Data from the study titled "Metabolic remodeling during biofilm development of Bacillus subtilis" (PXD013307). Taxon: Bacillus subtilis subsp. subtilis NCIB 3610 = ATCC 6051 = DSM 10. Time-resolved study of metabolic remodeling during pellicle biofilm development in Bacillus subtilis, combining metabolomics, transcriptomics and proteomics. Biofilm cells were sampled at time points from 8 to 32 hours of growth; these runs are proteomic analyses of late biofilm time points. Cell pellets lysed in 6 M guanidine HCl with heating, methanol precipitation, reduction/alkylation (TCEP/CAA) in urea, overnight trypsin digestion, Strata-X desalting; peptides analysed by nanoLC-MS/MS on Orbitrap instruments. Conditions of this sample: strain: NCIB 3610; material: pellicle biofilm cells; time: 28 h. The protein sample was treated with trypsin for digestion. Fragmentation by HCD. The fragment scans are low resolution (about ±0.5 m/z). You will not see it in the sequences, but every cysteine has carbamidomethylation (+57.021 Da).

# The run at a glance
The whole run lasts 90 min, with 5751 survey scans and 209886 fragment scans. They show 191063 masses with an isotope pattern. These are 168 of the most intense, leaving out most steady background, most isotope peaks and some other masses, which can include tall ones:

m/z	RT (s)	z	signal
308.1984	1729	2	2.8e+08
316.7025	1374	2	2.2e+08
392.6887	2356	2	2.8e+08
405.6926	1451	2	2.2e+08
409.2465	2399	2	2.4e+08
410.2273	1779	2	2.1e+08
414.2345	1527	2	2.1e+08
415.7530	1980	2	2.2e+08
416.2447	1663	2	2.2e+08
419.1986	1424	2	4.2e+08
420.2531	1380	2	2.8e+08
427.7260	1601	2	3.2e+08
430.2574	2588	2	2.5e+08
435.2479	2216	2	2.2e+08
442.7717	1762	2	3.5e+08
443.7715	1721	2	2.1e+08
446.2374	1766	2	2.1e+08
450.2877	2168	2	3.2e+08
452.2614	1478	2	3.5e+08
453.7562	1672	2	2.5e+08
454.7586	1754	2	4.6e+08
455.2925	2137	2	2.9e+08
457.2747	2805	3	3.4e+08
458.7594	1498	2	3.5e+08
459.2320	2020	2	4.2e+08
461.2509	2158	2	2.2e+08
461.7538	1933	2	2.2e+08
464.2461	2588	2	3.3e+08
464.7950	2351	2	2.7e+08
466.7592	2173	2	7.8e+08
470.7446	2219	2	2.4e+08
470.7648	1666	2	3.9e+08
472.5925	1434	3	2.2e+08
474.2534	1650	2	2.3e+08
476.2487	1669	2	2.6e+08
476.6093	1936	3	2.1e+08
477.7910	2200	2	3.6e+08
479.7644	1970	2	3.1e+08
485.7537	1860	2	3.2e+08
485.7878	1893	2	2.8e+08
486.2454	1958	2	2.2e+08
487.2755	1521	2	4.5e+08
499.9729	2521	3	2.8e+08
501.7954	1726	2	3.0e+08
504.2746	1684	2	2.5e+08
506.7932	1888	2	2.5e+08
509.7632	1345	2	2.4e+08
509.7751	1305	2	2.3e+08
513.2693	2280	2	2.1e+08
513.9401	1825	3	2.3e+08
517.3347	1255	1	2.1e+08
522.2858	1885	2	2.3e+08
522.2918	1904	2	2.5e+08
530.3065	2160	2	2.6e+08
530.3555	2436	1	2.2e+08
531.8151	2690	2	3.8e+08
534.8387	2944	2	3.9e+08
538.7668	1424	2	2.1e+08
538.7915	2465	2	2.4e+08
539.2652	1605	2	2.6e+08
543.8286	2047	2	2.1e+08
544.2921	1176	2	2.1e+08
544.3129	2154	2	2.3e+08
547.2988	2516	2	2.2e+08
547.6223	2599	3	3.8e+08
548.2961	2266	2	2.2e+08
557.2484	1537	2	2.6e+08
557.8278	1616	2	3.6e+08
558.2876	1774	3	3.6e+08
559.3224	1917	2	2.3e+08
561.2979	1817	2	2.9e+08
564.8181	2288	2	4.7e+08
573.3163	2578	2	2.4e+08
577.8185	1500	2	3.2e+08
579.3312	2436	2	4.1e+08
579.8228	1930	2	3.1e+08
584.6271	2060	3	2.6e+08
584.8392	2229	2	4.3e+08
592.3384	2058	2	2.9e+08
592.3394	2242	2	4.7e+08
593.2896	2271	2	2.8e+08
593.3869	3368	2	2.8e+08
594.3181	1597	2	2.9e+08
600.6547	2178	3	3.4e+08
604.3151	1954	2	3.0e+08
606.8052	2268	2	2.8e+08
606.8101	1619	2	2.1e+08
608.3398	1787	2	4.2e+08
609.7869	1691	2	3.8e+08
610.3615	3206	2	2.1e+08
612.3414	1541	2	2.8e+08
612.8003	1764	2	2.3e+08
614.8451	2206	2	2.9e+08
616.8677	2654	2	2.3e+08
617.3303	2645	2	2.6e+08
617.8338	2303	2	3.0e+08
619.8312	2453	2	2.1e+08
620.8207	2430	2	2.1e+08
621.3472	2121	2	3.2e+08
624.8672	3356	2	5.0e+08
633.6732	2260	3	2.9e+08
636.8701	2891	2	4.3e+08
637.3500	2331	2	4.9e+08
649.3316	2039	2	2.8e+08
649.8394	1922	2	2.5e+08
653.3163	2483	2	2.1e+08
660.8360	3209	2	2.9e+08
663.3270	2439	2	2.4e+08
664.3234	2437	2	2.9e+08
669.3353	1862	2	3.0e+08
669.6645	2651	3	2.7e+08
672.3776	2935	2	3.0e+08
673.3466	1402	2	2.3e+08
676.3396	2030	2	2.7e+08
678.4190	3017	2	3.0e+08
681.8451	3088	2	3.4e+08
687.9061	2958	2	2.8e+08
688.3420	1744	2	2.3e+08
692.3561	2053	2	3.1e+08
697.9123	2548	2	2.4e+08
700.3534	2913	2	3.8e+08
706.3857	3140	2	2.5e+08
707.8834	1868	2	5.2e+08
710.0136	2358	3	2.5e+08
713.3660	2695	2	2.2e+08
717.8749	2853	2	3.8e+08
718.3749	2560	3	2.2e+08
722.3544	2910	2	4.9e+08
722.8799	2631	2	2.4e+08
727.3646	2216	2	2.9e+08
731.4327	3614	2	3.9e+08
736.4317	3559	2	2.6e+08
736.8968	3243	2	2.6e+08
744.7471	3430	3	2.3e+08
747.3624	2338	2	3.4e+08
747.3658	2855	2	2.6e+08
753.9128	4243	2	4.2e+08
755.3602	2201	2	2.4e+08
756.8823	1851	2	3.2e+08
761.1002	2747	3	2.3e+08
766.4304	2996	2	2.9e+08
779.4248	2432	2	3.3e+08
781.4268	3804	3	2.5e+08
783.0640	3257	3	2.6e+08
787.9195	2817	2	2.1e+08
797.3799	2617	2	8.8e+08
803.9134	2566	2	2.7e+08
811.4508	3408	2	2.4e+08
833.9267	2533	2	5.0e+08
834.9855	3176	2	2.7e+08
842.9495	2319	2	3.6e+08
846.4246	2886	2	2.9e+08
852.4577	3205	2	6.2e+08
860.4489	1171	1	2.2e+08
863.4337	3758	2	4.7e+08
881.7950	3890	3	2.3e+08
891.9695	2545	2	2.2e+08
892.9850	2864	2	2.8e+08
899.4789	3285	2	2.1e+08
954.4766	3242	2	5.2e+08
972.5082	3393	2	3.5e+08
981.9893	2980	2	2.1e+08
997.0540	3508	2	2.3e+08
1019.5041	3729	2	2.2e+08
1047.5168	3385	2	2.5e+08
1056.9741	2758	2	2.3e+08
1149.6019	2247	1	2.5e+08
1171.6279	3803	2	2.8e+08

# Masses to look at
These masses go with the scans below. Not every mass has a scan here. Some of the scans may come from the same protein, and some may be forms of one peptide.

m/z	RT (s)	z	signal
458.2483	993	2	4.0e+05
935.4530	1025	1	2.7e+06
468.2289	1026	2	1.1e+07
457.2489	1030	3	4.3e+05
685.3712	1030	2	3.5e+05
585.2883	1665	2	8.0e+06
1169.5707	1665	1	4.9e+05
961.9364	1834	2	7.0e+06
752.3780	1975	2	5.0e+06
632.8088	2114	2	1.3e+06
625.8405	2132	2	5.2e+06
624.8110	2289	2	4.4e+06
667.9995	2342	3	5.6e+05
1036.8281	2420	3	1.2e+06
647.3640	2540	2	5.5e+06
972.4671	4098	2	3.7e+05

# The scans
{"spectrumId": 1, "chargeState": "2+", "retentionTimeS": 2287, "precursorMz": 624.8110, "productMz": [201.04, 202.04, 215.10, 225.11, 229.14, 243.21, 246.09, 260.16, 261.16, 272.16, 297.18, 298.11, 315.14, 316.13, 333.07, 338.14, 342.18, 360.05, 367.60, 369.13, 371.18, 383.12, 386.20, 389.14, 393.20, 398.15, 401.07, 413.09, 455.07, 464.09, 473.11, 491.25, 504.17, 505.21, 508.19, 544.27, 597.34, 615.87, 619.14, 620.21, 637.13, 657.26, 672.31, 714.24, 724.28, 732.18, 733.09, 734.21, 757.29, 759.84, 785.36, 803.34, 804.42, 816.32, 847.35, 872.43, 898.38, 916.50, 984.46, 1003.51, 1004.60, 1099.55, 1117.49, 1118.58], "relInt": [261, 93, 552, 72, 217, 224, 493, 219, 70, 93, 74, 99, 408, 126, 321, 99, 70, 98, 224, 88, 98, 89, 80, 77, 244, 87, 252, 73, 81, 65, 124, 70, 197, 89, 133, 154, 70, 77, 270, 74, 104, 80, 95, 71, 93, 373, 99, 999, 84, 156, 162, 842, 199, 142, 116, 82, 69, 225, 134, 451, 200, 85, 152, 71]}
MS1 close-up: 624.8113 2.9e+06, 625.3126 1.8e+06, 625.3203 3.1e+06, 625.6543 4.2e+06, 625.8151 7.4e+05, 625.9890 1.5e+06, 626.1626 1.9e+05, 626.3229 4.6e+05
Identified fragments: 260.16 is y2, 389.14 is y3, 504.17 is y4, 619.14 is y5, 732.18 is y6, 803.34 is y7, 916.50 is y8, 1003.51 is y9, 1117.49 is y10, 246.09 is b2, 333.07 is b3, 371.18 is y3-H2O, 714.24 is y6-H2O, 785.36 is y7-H2O, 898.38 is y8-H2O, 1099.55 is y10-H2O, 315.14 is b3-H2O, 615.87 is parent-H2O++, 505.21 is y4 isotope, 620.21 is y5 isotope, 733.09 is y6 isotope, 804.42 is y7 isotope, 1004.60 is y9 isotope, 1118.58 is y10 isotope
Rank 1: MNSLALDDELK
ID confidence: 99%
Source protein: Stage VI sporulation protein D (spoVID, P37963)

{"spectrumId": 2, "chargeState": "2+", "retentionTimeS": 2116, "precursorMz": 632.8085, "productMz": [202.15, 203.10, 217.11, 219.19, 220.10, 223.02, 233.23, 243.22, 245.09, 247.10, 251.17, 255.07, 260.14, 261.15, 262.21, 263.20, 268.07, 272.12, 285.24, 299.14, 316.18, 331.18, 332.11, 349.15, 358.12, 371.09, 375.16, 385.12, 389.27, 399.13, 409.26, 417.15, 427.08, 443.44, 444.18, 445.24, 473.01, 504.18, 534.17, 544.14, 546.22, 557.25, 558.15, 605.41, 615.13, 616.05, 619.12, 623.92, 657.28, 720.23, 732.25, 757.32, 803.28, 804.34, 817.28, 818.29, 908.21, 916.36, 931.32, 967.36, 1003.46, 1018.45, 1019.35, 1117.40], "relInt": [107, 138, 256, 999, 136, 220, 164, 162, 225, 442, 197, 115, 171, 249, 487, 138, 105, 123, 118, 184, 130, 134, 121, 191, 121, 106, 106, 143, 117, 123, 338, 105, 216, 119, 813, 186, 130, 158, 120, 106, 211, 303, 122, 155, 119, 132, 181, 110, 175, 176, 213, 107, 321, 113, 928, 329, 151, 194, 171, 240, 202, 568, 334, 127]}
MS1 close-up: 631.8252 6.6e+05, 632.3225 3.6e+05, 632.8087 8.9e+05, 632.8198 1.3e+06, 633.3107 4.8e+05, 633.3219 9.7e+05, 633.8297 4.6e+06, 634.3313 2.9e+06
Against scan 1, this peptide measures about 15.99 Da heavier. Recurring here: that scan's y3, y4, y5, y6, y7, y8, y9 and y10. Moved by the same mass: that scan's b2 to 262.21, b3 to 349.15.
Identified fragments: 260.14 is y2, 389.27 is y3, 504.18 is y4, 619.12 is y5, 732.25 is y6, 803.28 is y7, 916.36 is y8, 1003.46 is y9, 1117.40 is y10, 262.21 is b2, 349.15 is b3, 371.09 is y3-H2O, 245.09 is b2-NH3, 444.18 is b4-H2O, 623.92 is parent-H2O++, 445.24 is b4-H2O isotope, 804.34 is y7 isotope
Rank 1: M[Oxidation]NSLALDDELK
ID confidence: 99%
Source protein: Stage VI sporulation protein D (spoVID, P37963)

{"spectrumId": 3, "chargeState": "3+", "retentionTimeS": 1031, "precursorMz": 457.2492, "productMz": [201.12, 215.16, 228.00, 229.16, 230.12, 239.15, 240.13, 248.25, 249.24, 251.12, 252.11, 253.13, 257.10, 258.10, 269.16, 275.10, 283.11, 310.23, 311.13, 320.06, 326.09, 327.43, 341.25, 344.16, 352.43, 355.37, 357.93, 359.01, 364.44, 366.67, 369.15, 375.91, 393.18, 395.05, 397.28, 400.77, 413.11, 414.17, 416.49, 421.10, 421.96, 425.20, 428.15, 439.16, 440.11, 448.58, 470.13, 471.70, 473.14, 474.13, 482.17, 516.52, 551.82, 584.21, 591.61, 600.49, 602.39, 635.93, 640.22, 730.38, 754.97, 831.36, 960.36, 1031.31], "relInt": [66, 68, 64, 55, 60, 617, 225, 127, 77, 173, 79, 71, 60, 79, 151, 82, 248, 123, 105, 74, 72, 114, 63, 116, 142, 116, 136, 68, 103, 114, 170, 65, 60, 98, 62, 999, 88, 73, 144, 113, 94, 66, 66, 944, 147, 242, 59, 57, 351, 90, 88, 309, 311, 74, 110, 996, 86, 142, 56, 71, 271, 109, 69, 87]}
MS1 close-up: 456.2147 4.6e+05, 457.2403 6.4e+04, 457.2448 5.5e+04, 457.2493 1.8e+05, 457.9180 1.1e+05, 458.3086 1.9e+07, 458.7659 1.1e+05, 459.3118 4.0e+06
Identified fragments: 248.25 is y2, 473.14 is y4, 602.39 is y5, 730.38 is y6, 831.36 is y7, 416.49 is y7++, 960.36 is y8, 516.52 is y9++, 551.82 is y10++, 600.49 is y11++, 400.77 is y11+++, 635.93 is y12++, 640.22 is b7, 230.12 is y2-H2O, 584.21 is y5-H2O, 474.13 is y4 isotope
Rank 1: VAPAAETKEPQTK
ID confidence: 99%
Source protein: Stage VI sporulation protein D (spoVID, P37963)

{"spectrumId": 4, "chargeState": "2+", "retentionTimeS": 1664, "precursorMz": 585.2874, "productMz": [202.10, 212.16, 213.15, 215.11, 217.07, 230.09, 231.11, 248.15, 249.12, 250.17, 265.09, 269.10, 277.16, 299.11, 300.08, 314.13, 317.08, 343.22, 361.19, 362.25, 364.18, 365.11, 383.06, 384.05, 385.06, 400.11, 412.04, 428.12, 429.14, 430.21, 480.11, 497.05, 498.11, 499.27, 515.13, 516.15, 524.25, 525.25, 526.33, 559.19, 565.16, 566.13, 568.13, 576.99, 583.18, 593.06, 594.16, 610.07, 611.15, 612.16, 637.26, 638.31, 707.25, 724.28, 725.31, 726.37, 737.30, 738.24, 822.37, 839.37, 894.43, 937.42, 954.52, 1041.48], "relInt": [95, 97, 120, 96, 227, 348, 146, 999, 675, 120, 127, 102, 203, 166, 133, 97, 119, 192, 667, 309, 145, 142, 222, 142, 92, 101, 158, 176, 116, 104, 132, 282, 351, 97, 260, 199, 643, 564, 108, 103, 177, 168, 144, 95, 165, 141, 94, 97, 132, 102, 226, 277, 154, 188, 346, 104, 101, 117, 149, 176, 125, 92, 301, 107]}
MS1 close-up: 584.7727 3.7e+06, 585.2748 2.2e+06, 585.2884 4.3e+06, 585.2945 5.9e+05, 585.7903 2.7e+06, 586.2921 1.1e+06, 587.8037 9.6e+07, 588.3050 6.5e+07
Identified fragments: 248.15 is y2, 361.19 is y3, 524.25 is y4, 637.26 is y5, 724.28 is y6, 217.07 is b2, 230.09 is y2-H2O, 343.22 is y3-H2O, 314.13 is b3-H2O, 428.12 is b4-H2O, 515.13 is b5-H2O
Rank 1: ESDNSLYLTK
ID confidence: 99%
Source protein: Stage VI sporulation protein D (spoVID, P37963)

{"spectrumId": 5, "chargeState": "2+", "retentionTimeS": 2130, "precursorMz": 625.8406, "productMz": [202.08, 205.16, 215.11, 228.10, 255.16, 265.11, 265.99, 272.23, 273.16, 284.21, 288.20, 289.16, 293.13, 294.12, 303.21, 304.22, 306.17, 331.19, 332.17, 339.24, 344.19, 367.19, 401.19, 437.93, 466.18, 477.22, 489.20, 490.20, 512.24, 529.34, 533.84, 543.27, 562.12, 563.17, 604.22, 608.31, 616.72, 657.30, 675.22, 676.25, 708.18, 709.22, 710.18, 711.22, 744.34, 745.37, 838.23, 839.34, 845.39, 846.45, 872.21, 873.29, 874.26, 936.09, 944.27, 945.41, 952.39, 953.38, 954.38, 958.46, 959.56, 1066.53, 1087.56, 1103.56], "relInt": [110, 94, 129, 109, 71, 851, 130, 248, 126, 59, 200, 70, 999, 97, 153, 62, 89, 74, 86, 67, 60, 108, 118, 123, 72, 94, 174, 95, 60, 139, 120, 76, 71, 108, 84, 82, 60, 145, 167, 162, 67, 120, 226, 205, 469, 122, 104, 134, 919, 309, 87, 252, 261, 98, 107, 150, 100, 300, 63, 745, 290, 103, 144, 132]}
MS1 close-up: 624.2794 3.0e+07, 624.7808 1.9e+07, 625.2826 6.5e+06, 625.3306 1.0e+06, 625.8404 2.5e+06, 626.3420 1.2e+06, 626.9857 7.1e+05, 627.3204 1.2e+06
Identified fragments: 288.20 is y2, 401.19 is y3, 529.34 is y4, 657.30 is y5, 744.34 is y6, 845.39 is y7, 958.46 is y8, 1087.56 is y9, 293.13 is b2, 512.24 is y4-NH3, 489.20 is b4-H2O, 945.41 is b8-H2O, 265.11 is a2, 616.72 is parent-H2O++, 745.37 is y6 isotope, 846.45 is y7 isotope, 959.56 is y8 isotope
Rank 1: YEITSQQLIR
ID confidence: 99%
Source protein: Stage VI sporulation protein D (spoVID, P37963)

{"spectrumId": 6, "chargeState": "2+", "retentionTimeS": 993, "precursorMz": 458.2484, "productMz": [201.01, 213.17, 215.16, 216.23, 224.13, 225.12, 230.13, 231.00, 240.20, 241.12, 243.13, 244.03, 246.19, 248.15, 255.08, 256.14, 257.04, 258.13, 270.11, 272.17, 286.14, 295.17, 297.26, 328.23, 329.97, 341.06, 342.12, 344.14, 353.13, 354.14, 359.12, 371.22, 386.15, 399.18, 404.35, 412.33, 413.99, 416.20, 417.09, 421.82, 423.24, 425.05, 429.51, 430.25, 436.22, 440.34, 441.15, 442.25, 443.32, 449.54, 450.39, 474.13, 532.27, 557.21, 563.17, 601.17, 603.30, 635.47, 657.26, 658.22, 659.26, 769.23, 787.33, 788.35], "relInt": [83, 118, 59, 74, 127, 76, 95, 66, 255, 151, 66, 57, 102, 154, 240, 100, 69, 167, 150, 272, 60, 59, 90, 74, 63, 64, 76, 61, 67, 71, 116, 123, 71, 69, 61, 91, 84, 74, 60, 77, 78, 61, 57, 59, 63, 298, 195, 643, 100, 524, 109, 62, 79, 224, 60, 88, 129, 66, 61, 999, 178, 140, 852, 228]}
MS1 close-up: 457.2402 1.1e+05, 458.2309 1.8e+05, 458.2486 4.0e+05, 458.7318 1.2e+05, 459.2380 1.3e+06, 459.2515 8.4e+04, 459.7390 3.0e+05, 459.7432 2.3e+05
Identified fragments: 272.17 is y2, 371.22 is y3, 442.25 is y4, 557.21 is y5, 658.22 is y6, 787.33 is y7, 258.13 is b2, 359.12 is b3, 474.13 is b4, 255.08 is y2-NH3, 354.14 is y3-NH3, 341.06 is b3-H2O, 342.12 is b3-NH3, 230.13 is a2, 449.54 is parent-H2O++, 443.32 is y4 isotope, 659.26 is y6 isotope, 788.35 is y7 isotope
Rank 1: KETDAVPR
ID confidence: 99%
Source protein: Stage VI sporulation protein D (spoVID, P37963)

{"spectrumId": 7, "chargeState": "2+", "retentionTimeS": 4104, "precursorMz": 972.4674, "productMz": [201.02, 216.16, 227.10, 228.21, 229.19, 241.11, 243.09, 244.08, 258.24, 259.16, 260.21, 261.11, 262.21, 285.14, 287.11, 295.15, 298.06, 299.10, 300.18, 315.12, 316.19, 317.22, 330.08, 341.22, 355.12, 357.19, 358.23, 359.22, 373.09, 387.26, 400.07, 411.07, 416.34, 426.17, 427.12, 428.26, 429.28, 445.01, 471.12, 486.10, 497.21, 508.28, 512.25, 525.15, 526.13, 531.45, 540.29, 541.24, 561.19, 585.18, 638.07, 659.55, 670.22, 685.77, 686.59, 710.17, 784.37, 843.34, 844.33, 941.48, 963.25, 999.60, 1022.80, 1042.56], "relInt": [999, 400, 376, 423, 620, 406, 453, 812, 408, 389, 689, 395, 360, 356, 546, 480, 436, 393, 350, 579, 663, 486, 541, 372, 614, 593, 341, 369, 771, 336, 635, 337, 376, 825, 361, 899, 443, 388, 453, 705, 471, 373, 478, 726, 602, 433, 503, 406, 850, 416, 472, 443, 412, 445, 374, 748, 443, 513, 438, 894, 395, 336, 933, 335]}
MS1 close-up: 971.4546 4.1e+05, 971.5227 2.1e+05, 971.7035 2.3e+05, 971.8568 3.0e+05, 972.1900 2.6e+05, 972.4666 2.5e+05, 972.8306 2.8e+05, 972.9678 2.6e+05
Identified fragments: 295.15 is y2, 244.08 is b2, 373.09 is b3, 486.10 is b4, 585.18 is b5, 355.12 is b3-H2O, 216.16 is a2
Rank 1: NEELVSYQQLMAGWIY
ID confidence: 45%
Source protein: Nucleoside diphosphate kinase (ndk, P31103), if the peptide is right

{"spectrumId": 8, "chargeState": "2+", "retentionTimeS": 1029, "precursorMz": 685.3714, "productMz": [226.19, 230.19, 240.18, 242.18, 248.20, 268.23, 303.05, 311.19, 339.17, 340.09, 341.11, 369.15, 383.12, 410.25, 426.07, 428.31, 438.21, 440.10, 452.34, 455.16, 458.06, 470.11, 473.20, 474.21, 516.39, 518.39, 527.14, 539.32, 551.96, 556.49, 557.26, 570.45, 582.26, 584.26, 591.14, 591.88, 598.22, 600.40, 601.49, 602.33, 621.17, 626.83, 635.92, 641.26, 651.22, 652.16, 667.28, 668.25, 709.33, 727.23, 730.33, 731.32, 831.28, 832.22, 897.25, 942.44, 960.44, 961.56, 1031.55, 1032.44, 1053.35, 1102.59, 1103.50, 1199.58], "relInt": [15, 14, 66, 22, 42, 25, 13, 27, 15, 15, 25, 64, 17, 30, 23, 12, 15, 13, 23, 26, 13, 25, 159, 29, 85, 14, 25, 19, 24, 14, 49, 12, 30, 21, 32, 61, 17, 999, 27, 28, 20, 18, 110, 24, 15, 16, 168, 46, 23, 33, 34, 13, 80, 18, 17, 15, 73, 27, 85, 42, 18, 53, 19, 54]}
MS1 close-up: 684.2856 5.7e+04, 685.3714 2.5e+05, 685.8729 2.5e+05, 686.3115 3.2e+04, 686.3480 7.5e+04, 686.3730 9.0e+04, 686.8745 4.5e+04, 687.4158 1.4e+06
The same neutral mass as scan 3, in a different charge state and at about the same time. Shared peaks include scan 3's y4, y5, y6, y8, y9++, y10++, y11++ and y12++.
Identified fragments: 248.20 is y2, 473.20 is y4, 602.33 is y5, 730.33 is y6, 960.44 is y8, 1031.55 is y9, 516.39 is y9++, 1102.59 is y10, 551.96 is y10++, 1199.58 is y11, 600.40 is y11++, 635.92 is y12++, 268.23 is b3, 410.25 is b5, 455.16 is y4-H2O, 584.26 is y5-H2O, 240.18 is a3, 311.19 is a4, 474.21 is y4 isotope, 731.32 is y6 isotope, 961.56 is y8 isotope, 1032.44 is y9 isotope, 1103.50 is y10 isotope
Rank 1: VAPAAETKEPQTK
ID confidence: 99%
Source protein: Stage VI sporulation protein D (spoVID, P37963)

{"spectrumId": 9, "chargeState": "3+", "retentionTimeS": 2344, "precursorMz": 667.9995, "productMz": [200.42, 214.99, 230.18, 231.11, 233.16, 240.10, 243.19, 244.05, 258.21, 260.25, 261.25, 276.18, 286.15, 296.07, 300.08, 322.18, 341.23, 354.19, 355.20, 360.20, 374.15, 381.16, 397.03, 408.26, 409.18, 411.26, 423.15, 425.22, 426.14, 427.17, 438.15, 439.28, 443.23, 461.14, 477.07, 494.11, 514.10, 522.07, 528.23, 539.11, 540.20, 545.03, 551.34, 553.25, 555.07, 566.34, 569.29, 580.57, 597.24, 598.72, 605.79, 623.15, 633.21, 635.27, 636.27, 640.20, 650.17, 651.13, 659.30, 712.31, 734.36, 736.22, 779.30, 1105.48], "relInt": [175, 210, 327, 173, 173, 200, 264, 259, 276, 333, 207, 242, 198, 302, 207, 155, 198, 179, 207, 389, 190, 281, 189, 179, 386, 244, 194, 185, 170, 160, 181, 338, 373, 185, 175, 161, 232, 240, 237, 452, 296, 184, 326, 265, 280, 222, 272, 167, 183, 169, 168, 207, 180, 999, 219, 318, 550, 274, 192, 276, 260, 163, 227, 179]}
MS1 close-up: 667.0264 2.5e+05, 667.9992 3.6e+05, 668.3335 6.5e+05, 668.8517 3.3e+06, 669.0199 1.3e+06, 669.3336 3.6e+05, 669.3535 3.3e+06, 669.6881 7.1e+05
Identified fragments: no assignments
Rank 1: none found

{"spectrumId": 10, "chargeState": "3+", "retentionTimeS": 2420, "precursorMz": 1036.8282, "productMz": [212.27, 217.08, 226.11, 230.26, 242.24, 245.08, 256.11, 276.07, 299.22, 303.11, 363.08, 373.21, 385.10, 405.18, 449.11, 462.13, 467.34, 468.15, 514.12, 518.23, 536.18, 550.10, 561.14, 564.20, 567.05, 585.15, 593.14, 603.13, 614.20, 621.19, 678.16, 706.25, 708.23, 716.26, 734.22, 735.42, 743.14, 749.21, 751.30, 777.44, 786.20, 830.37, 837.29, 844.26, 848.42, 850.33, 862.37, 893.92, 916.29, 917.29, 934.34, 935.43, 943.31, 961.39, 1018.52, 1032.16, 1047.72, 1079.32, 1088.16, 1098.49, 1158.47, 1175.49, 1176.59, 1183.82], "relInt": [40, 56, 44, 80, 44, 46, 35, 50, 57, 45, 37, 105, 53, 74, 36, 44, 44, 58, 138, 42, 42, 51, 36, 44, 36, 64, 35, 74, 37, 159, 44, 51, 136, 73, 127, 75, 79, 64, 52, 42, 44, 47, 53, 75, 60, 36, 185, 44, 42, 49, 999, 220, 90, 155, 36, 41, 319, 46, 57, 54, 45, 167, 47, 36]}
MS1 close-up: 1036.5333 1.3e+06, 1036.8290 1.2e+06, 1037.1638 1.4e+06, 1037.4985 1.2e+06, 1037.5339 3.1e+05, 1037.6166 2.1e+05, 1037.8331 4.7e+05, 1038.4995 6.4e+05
Identified fragments: 405.18 is y3, 621.19 is y5, 708.23 is y6, 837.29 is y7, 934.34 is y8, 1175.49 is y10, 850.33 is b15++, 893.92 is b16++, 1088.16 is b19++, 916.29 is y8-H2O, 917.29 is y8-NH3, 1158.47 is y10-NH3, 299.22 is a3, 935.43 is y8 isotope, 1176.59 is y10 isotope
Rank 1: KTPSAEEPKEETPFQSFQLPESSETER
ID confidence: 99%
Source protein: Stage VI sporulation protein D (spoVID, P37963)

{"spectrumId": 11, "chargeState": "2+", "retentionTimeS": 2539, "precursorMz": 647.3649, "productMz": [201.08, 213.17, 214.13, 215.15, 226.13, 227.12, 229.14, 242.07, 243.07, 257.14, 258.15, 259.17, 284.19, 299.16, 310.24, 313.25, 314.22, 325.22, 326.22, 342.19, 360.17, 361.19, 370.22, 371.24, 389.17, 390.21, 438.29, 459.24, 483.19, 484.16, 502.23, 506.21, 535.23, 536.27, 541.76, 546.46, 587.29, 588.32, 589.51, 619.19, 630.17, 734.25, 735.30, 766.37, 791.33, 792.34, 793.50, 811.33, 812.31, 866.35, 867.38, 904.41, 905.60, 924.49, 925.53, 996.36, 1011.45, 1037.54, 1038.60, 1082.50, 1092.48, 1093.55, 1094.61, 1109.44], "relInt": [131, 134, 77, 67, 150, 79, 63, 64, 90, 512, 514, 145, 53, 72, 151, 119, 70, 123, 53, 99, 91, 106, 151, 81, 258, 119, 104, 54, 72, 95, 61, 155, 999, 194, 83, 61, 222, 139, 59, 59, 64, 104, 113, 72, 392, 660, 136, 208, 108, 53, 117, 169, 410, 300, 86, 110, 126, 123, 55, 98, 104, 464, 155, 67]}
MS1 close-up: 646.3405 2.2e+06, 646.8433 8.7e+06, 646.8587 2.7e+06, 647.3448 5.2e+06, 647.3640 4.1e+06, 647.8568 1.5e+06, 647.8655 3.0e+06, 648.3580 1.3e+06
Identified fragments: 310.24 is y2, 438.29 is y3, 535.23 is y4, 811.33 is y6, 924.49 is y7, 1037.54 is y8, 257.14 is b3, 370.22 is b4, 483.19 is b5, 229.14 is a3, 342.19 is a4, 536.27 is y4 isotope, 812.31 is y6 isotope, 925.53 is y7 isotope, 1038.60 is y8 isotope
Rank 1: AGQILYIPQYK
ID confidence: 99%
Source protein: Stage VI sporulation protein D (spoVID, P37963)

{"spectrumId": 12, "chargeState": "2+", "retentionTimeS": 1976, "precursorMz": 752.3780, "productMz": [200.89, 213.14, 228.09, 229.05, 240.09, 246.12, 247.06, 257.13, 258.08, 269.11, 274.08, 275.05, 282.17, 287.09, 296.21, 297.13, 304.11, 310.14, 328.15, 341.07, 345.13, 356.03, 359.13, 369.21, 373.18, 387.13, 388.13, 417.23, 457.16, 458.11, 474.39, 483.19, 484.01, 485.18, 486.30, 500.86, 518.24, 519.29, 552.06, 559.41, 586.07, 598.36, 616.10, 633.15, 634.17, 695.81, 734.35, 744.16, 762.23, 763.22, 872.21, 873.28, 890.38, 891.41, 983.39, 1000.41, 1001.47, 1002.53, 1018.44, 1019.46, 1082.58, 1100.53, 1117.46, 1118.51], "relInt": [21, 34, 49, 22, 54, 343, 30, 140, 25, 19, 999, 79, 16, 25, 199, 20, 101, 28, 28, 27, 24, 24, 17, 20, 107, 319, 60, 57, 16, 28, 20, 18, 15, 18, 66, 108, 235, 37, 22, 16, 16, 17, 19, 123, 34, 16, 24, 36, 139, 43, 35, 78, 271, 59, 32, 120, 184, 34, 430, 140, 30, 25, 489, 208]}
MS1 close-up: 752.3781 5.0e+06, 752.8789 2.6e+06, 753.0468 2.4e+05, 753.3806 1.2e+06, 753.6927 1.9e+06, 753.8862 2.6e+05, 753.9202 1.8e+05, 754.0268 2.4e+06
Identified fragments: 304.11 is y2, 417.23 is y3, 518.24 is y4, 633.15 is y5, 762.23 is y6, 890.38 is y7, 1018.44 is y8, 1117.46 is y9, 274.08 is b2, 387.13 is b3, 486.30 is b4, 287.09 is y2-NH3, 873.28 is y7-NH3, 1000.41 is y8-H2O, 1001.47 is y8-NH3, 500.86 is y8-H2O++, 1100.53 is y9-NH3, 246.12 is a2, 359.13 is a3, 388.13 is b3 isotope, 519.29 is y4 isotope, 634.17 is y5 isotope, 763.22 is y6 isotope, 891.41 is y7 isotope, 1002.53 is y8-NH3 isotope, 1019.46 is y8 isotope, 1118.51 is y9 isotope
Rank 1: ICIVQQEDTIER
ID confidence: 99%
Source protein: Stage VI sporulation protein D (spoVID, P37963)

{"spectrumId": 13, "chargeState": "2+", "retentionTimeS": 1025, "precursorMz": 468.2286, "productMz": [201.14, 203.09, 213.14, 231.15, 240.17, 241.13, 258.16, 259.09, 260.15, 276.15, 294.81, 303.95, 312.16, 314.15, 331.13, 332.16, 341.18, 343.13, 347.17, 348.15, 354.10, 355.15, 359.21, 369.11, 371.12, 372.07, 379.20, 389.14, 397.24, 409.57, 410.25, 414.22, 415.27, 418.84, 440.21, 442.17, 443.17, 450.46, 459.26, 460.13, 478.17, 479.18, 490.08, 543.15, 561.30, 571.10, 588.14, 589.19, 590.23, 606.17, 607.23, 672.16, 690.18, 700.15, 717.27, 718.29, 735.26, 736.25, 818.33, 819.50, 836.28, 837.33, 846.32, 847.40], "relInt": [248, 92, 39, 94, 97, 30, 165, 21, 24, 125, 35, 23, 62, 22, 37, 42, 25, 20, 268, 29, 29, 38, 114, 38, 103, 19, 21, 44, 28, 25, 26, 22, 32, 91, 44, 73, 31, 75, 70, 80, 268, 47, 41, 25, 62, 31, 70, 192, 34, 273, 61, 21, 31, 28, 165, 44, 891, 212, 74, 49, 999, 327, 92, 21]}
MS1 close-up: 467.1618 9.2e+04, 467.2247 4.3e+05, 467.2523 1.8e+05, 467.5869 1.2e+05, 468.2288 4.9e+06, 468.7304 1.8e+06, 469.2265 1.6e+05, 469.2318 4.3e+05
Identified fragments: 276.15 is y2, 347.17 is y3, 478.17 is y4, 606.17 is y5, 735.26 is y6, 836.28 is y7, 418.84 is y7++, 201.14 is b2, 589.19 is b5, 258.16 is y2-H2O, 588.14 is y5-H2O, 717.27 is y6-H2O, 359.21 is y6-H2O++, 818.33 is y7-H2O, 312.16 is b3-H2O, 440.21 is b4-H2O, 571.10 is b5-H2O, 479.18 is y4 isotope, 590.23 is b5 isotope, 607.23 is y5 isotope, 736.25 is y6 isotope, 819.50 is y7-H2O isotope, 837.33 is y7 isotope
Rank 1: VTEQMAEK
ID confidence: 99%
Source protein: Nucleoside diphosphate kinase (ndk, P31103)

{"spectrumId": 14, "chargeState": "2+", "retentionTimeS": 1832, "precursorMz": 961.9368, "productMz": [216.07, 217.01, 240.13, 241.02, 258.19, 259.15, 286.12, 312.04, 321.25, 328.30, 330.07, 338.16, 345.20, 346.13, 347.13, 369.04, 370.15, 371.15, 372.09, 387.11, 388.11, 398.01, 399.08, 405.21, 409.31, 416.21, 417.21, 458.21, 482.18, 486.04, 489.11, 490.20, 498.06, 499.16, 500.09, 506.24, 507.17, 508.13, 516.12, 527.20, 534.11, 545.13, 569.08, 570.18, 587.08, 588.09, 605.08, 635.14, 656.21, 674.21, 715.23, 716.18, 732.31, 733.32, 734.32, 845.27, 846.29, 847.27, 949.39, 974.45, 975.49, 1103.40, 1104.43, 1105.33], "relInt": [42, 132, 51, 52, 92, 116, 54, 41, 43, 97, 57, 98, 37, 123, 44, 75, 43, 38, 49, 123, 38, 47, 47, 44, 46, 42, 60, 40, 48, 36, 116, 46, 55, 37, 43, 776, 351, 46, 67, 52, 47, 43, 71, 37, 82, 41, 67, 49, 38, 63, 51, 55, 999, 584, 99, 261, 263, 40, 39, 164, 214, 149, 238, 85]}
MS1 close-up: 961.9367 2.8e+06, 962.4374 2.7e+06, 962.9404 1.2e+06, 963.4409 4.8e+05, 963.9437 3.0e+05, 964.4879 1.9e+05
Identified fragments: 338.16 is y2, 409.31 is y3, 506.24 is y4, 635.14 is y5, 732.31 is y6, 845.27 is y7, 974.45 is y8, 1103.40 is y9, 405.21 is b4, 534.11 is b5, 605.08 is b6, 949.39 is b9, 489.11 is y4-NH3, 715.23 is y6-NH3, 258.19 is b3-H2O, 387.11 is b4-H2O, 516.12 is b5-H2O, 587.08 is b6-H2O, 674.21 is b7-H2O, 490.20 is y4-NH3 isotope, 507.17 is y4 isotope, 588.09 is b6-H2O isotope, 733.32 is y6 isotope
Rank 1: TSSEEASQEELPEPAYR
ID confidence: 99%
Source protein: Stage VI sporulation protein D (spoVID, P37963)

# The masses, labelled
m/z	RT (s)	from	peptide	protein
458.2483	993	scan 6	KETDAVPR	spoVID
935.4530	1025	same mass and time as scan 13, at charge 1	VTEQMAEK	ndk
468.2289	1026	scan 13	VTEQMAEK	ndk
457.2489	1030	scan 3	VAPAAETKEPQTK	spoVID
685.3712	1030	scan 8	VAPAAETKEPQTK	spoVID
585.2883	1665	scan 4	ESDNSLYLTK	spoVID
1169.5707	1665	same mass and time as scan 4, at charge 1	ESDNSLYLTK	spoVID
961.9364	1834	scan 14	TSSEEASQEELPEPAYR	spoVID
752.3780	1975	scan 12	ICIVQQEDTIER	spoVID
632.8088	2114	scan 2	M[Oxidation]NSLALDDELK	spoVID
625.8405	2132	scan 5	YEITSQQLIR	spoVID
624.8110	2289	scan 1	MNSLALDDELK	spoVID
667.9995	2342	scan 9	not assigned	-
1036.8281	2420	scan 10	KTPSAEEPKEETPFQSFQLPESSETER	spoVID
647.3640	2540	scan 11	AGQILYIPQYK	spoVID
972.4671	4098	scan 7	NEELVSYQQLMAGWIY (only a guess)	ndk, if the peptide is right

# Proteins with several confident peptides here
- Scans 1, 2, 3, 4, 5, 6, 8, 10, 11, 12 and 14: 9 peptides of Stage VI sporulation protein D (spoVID, P37963). These scans cover residues 402-418, 453-510, 524-535 and 540-571 of its 575 residues.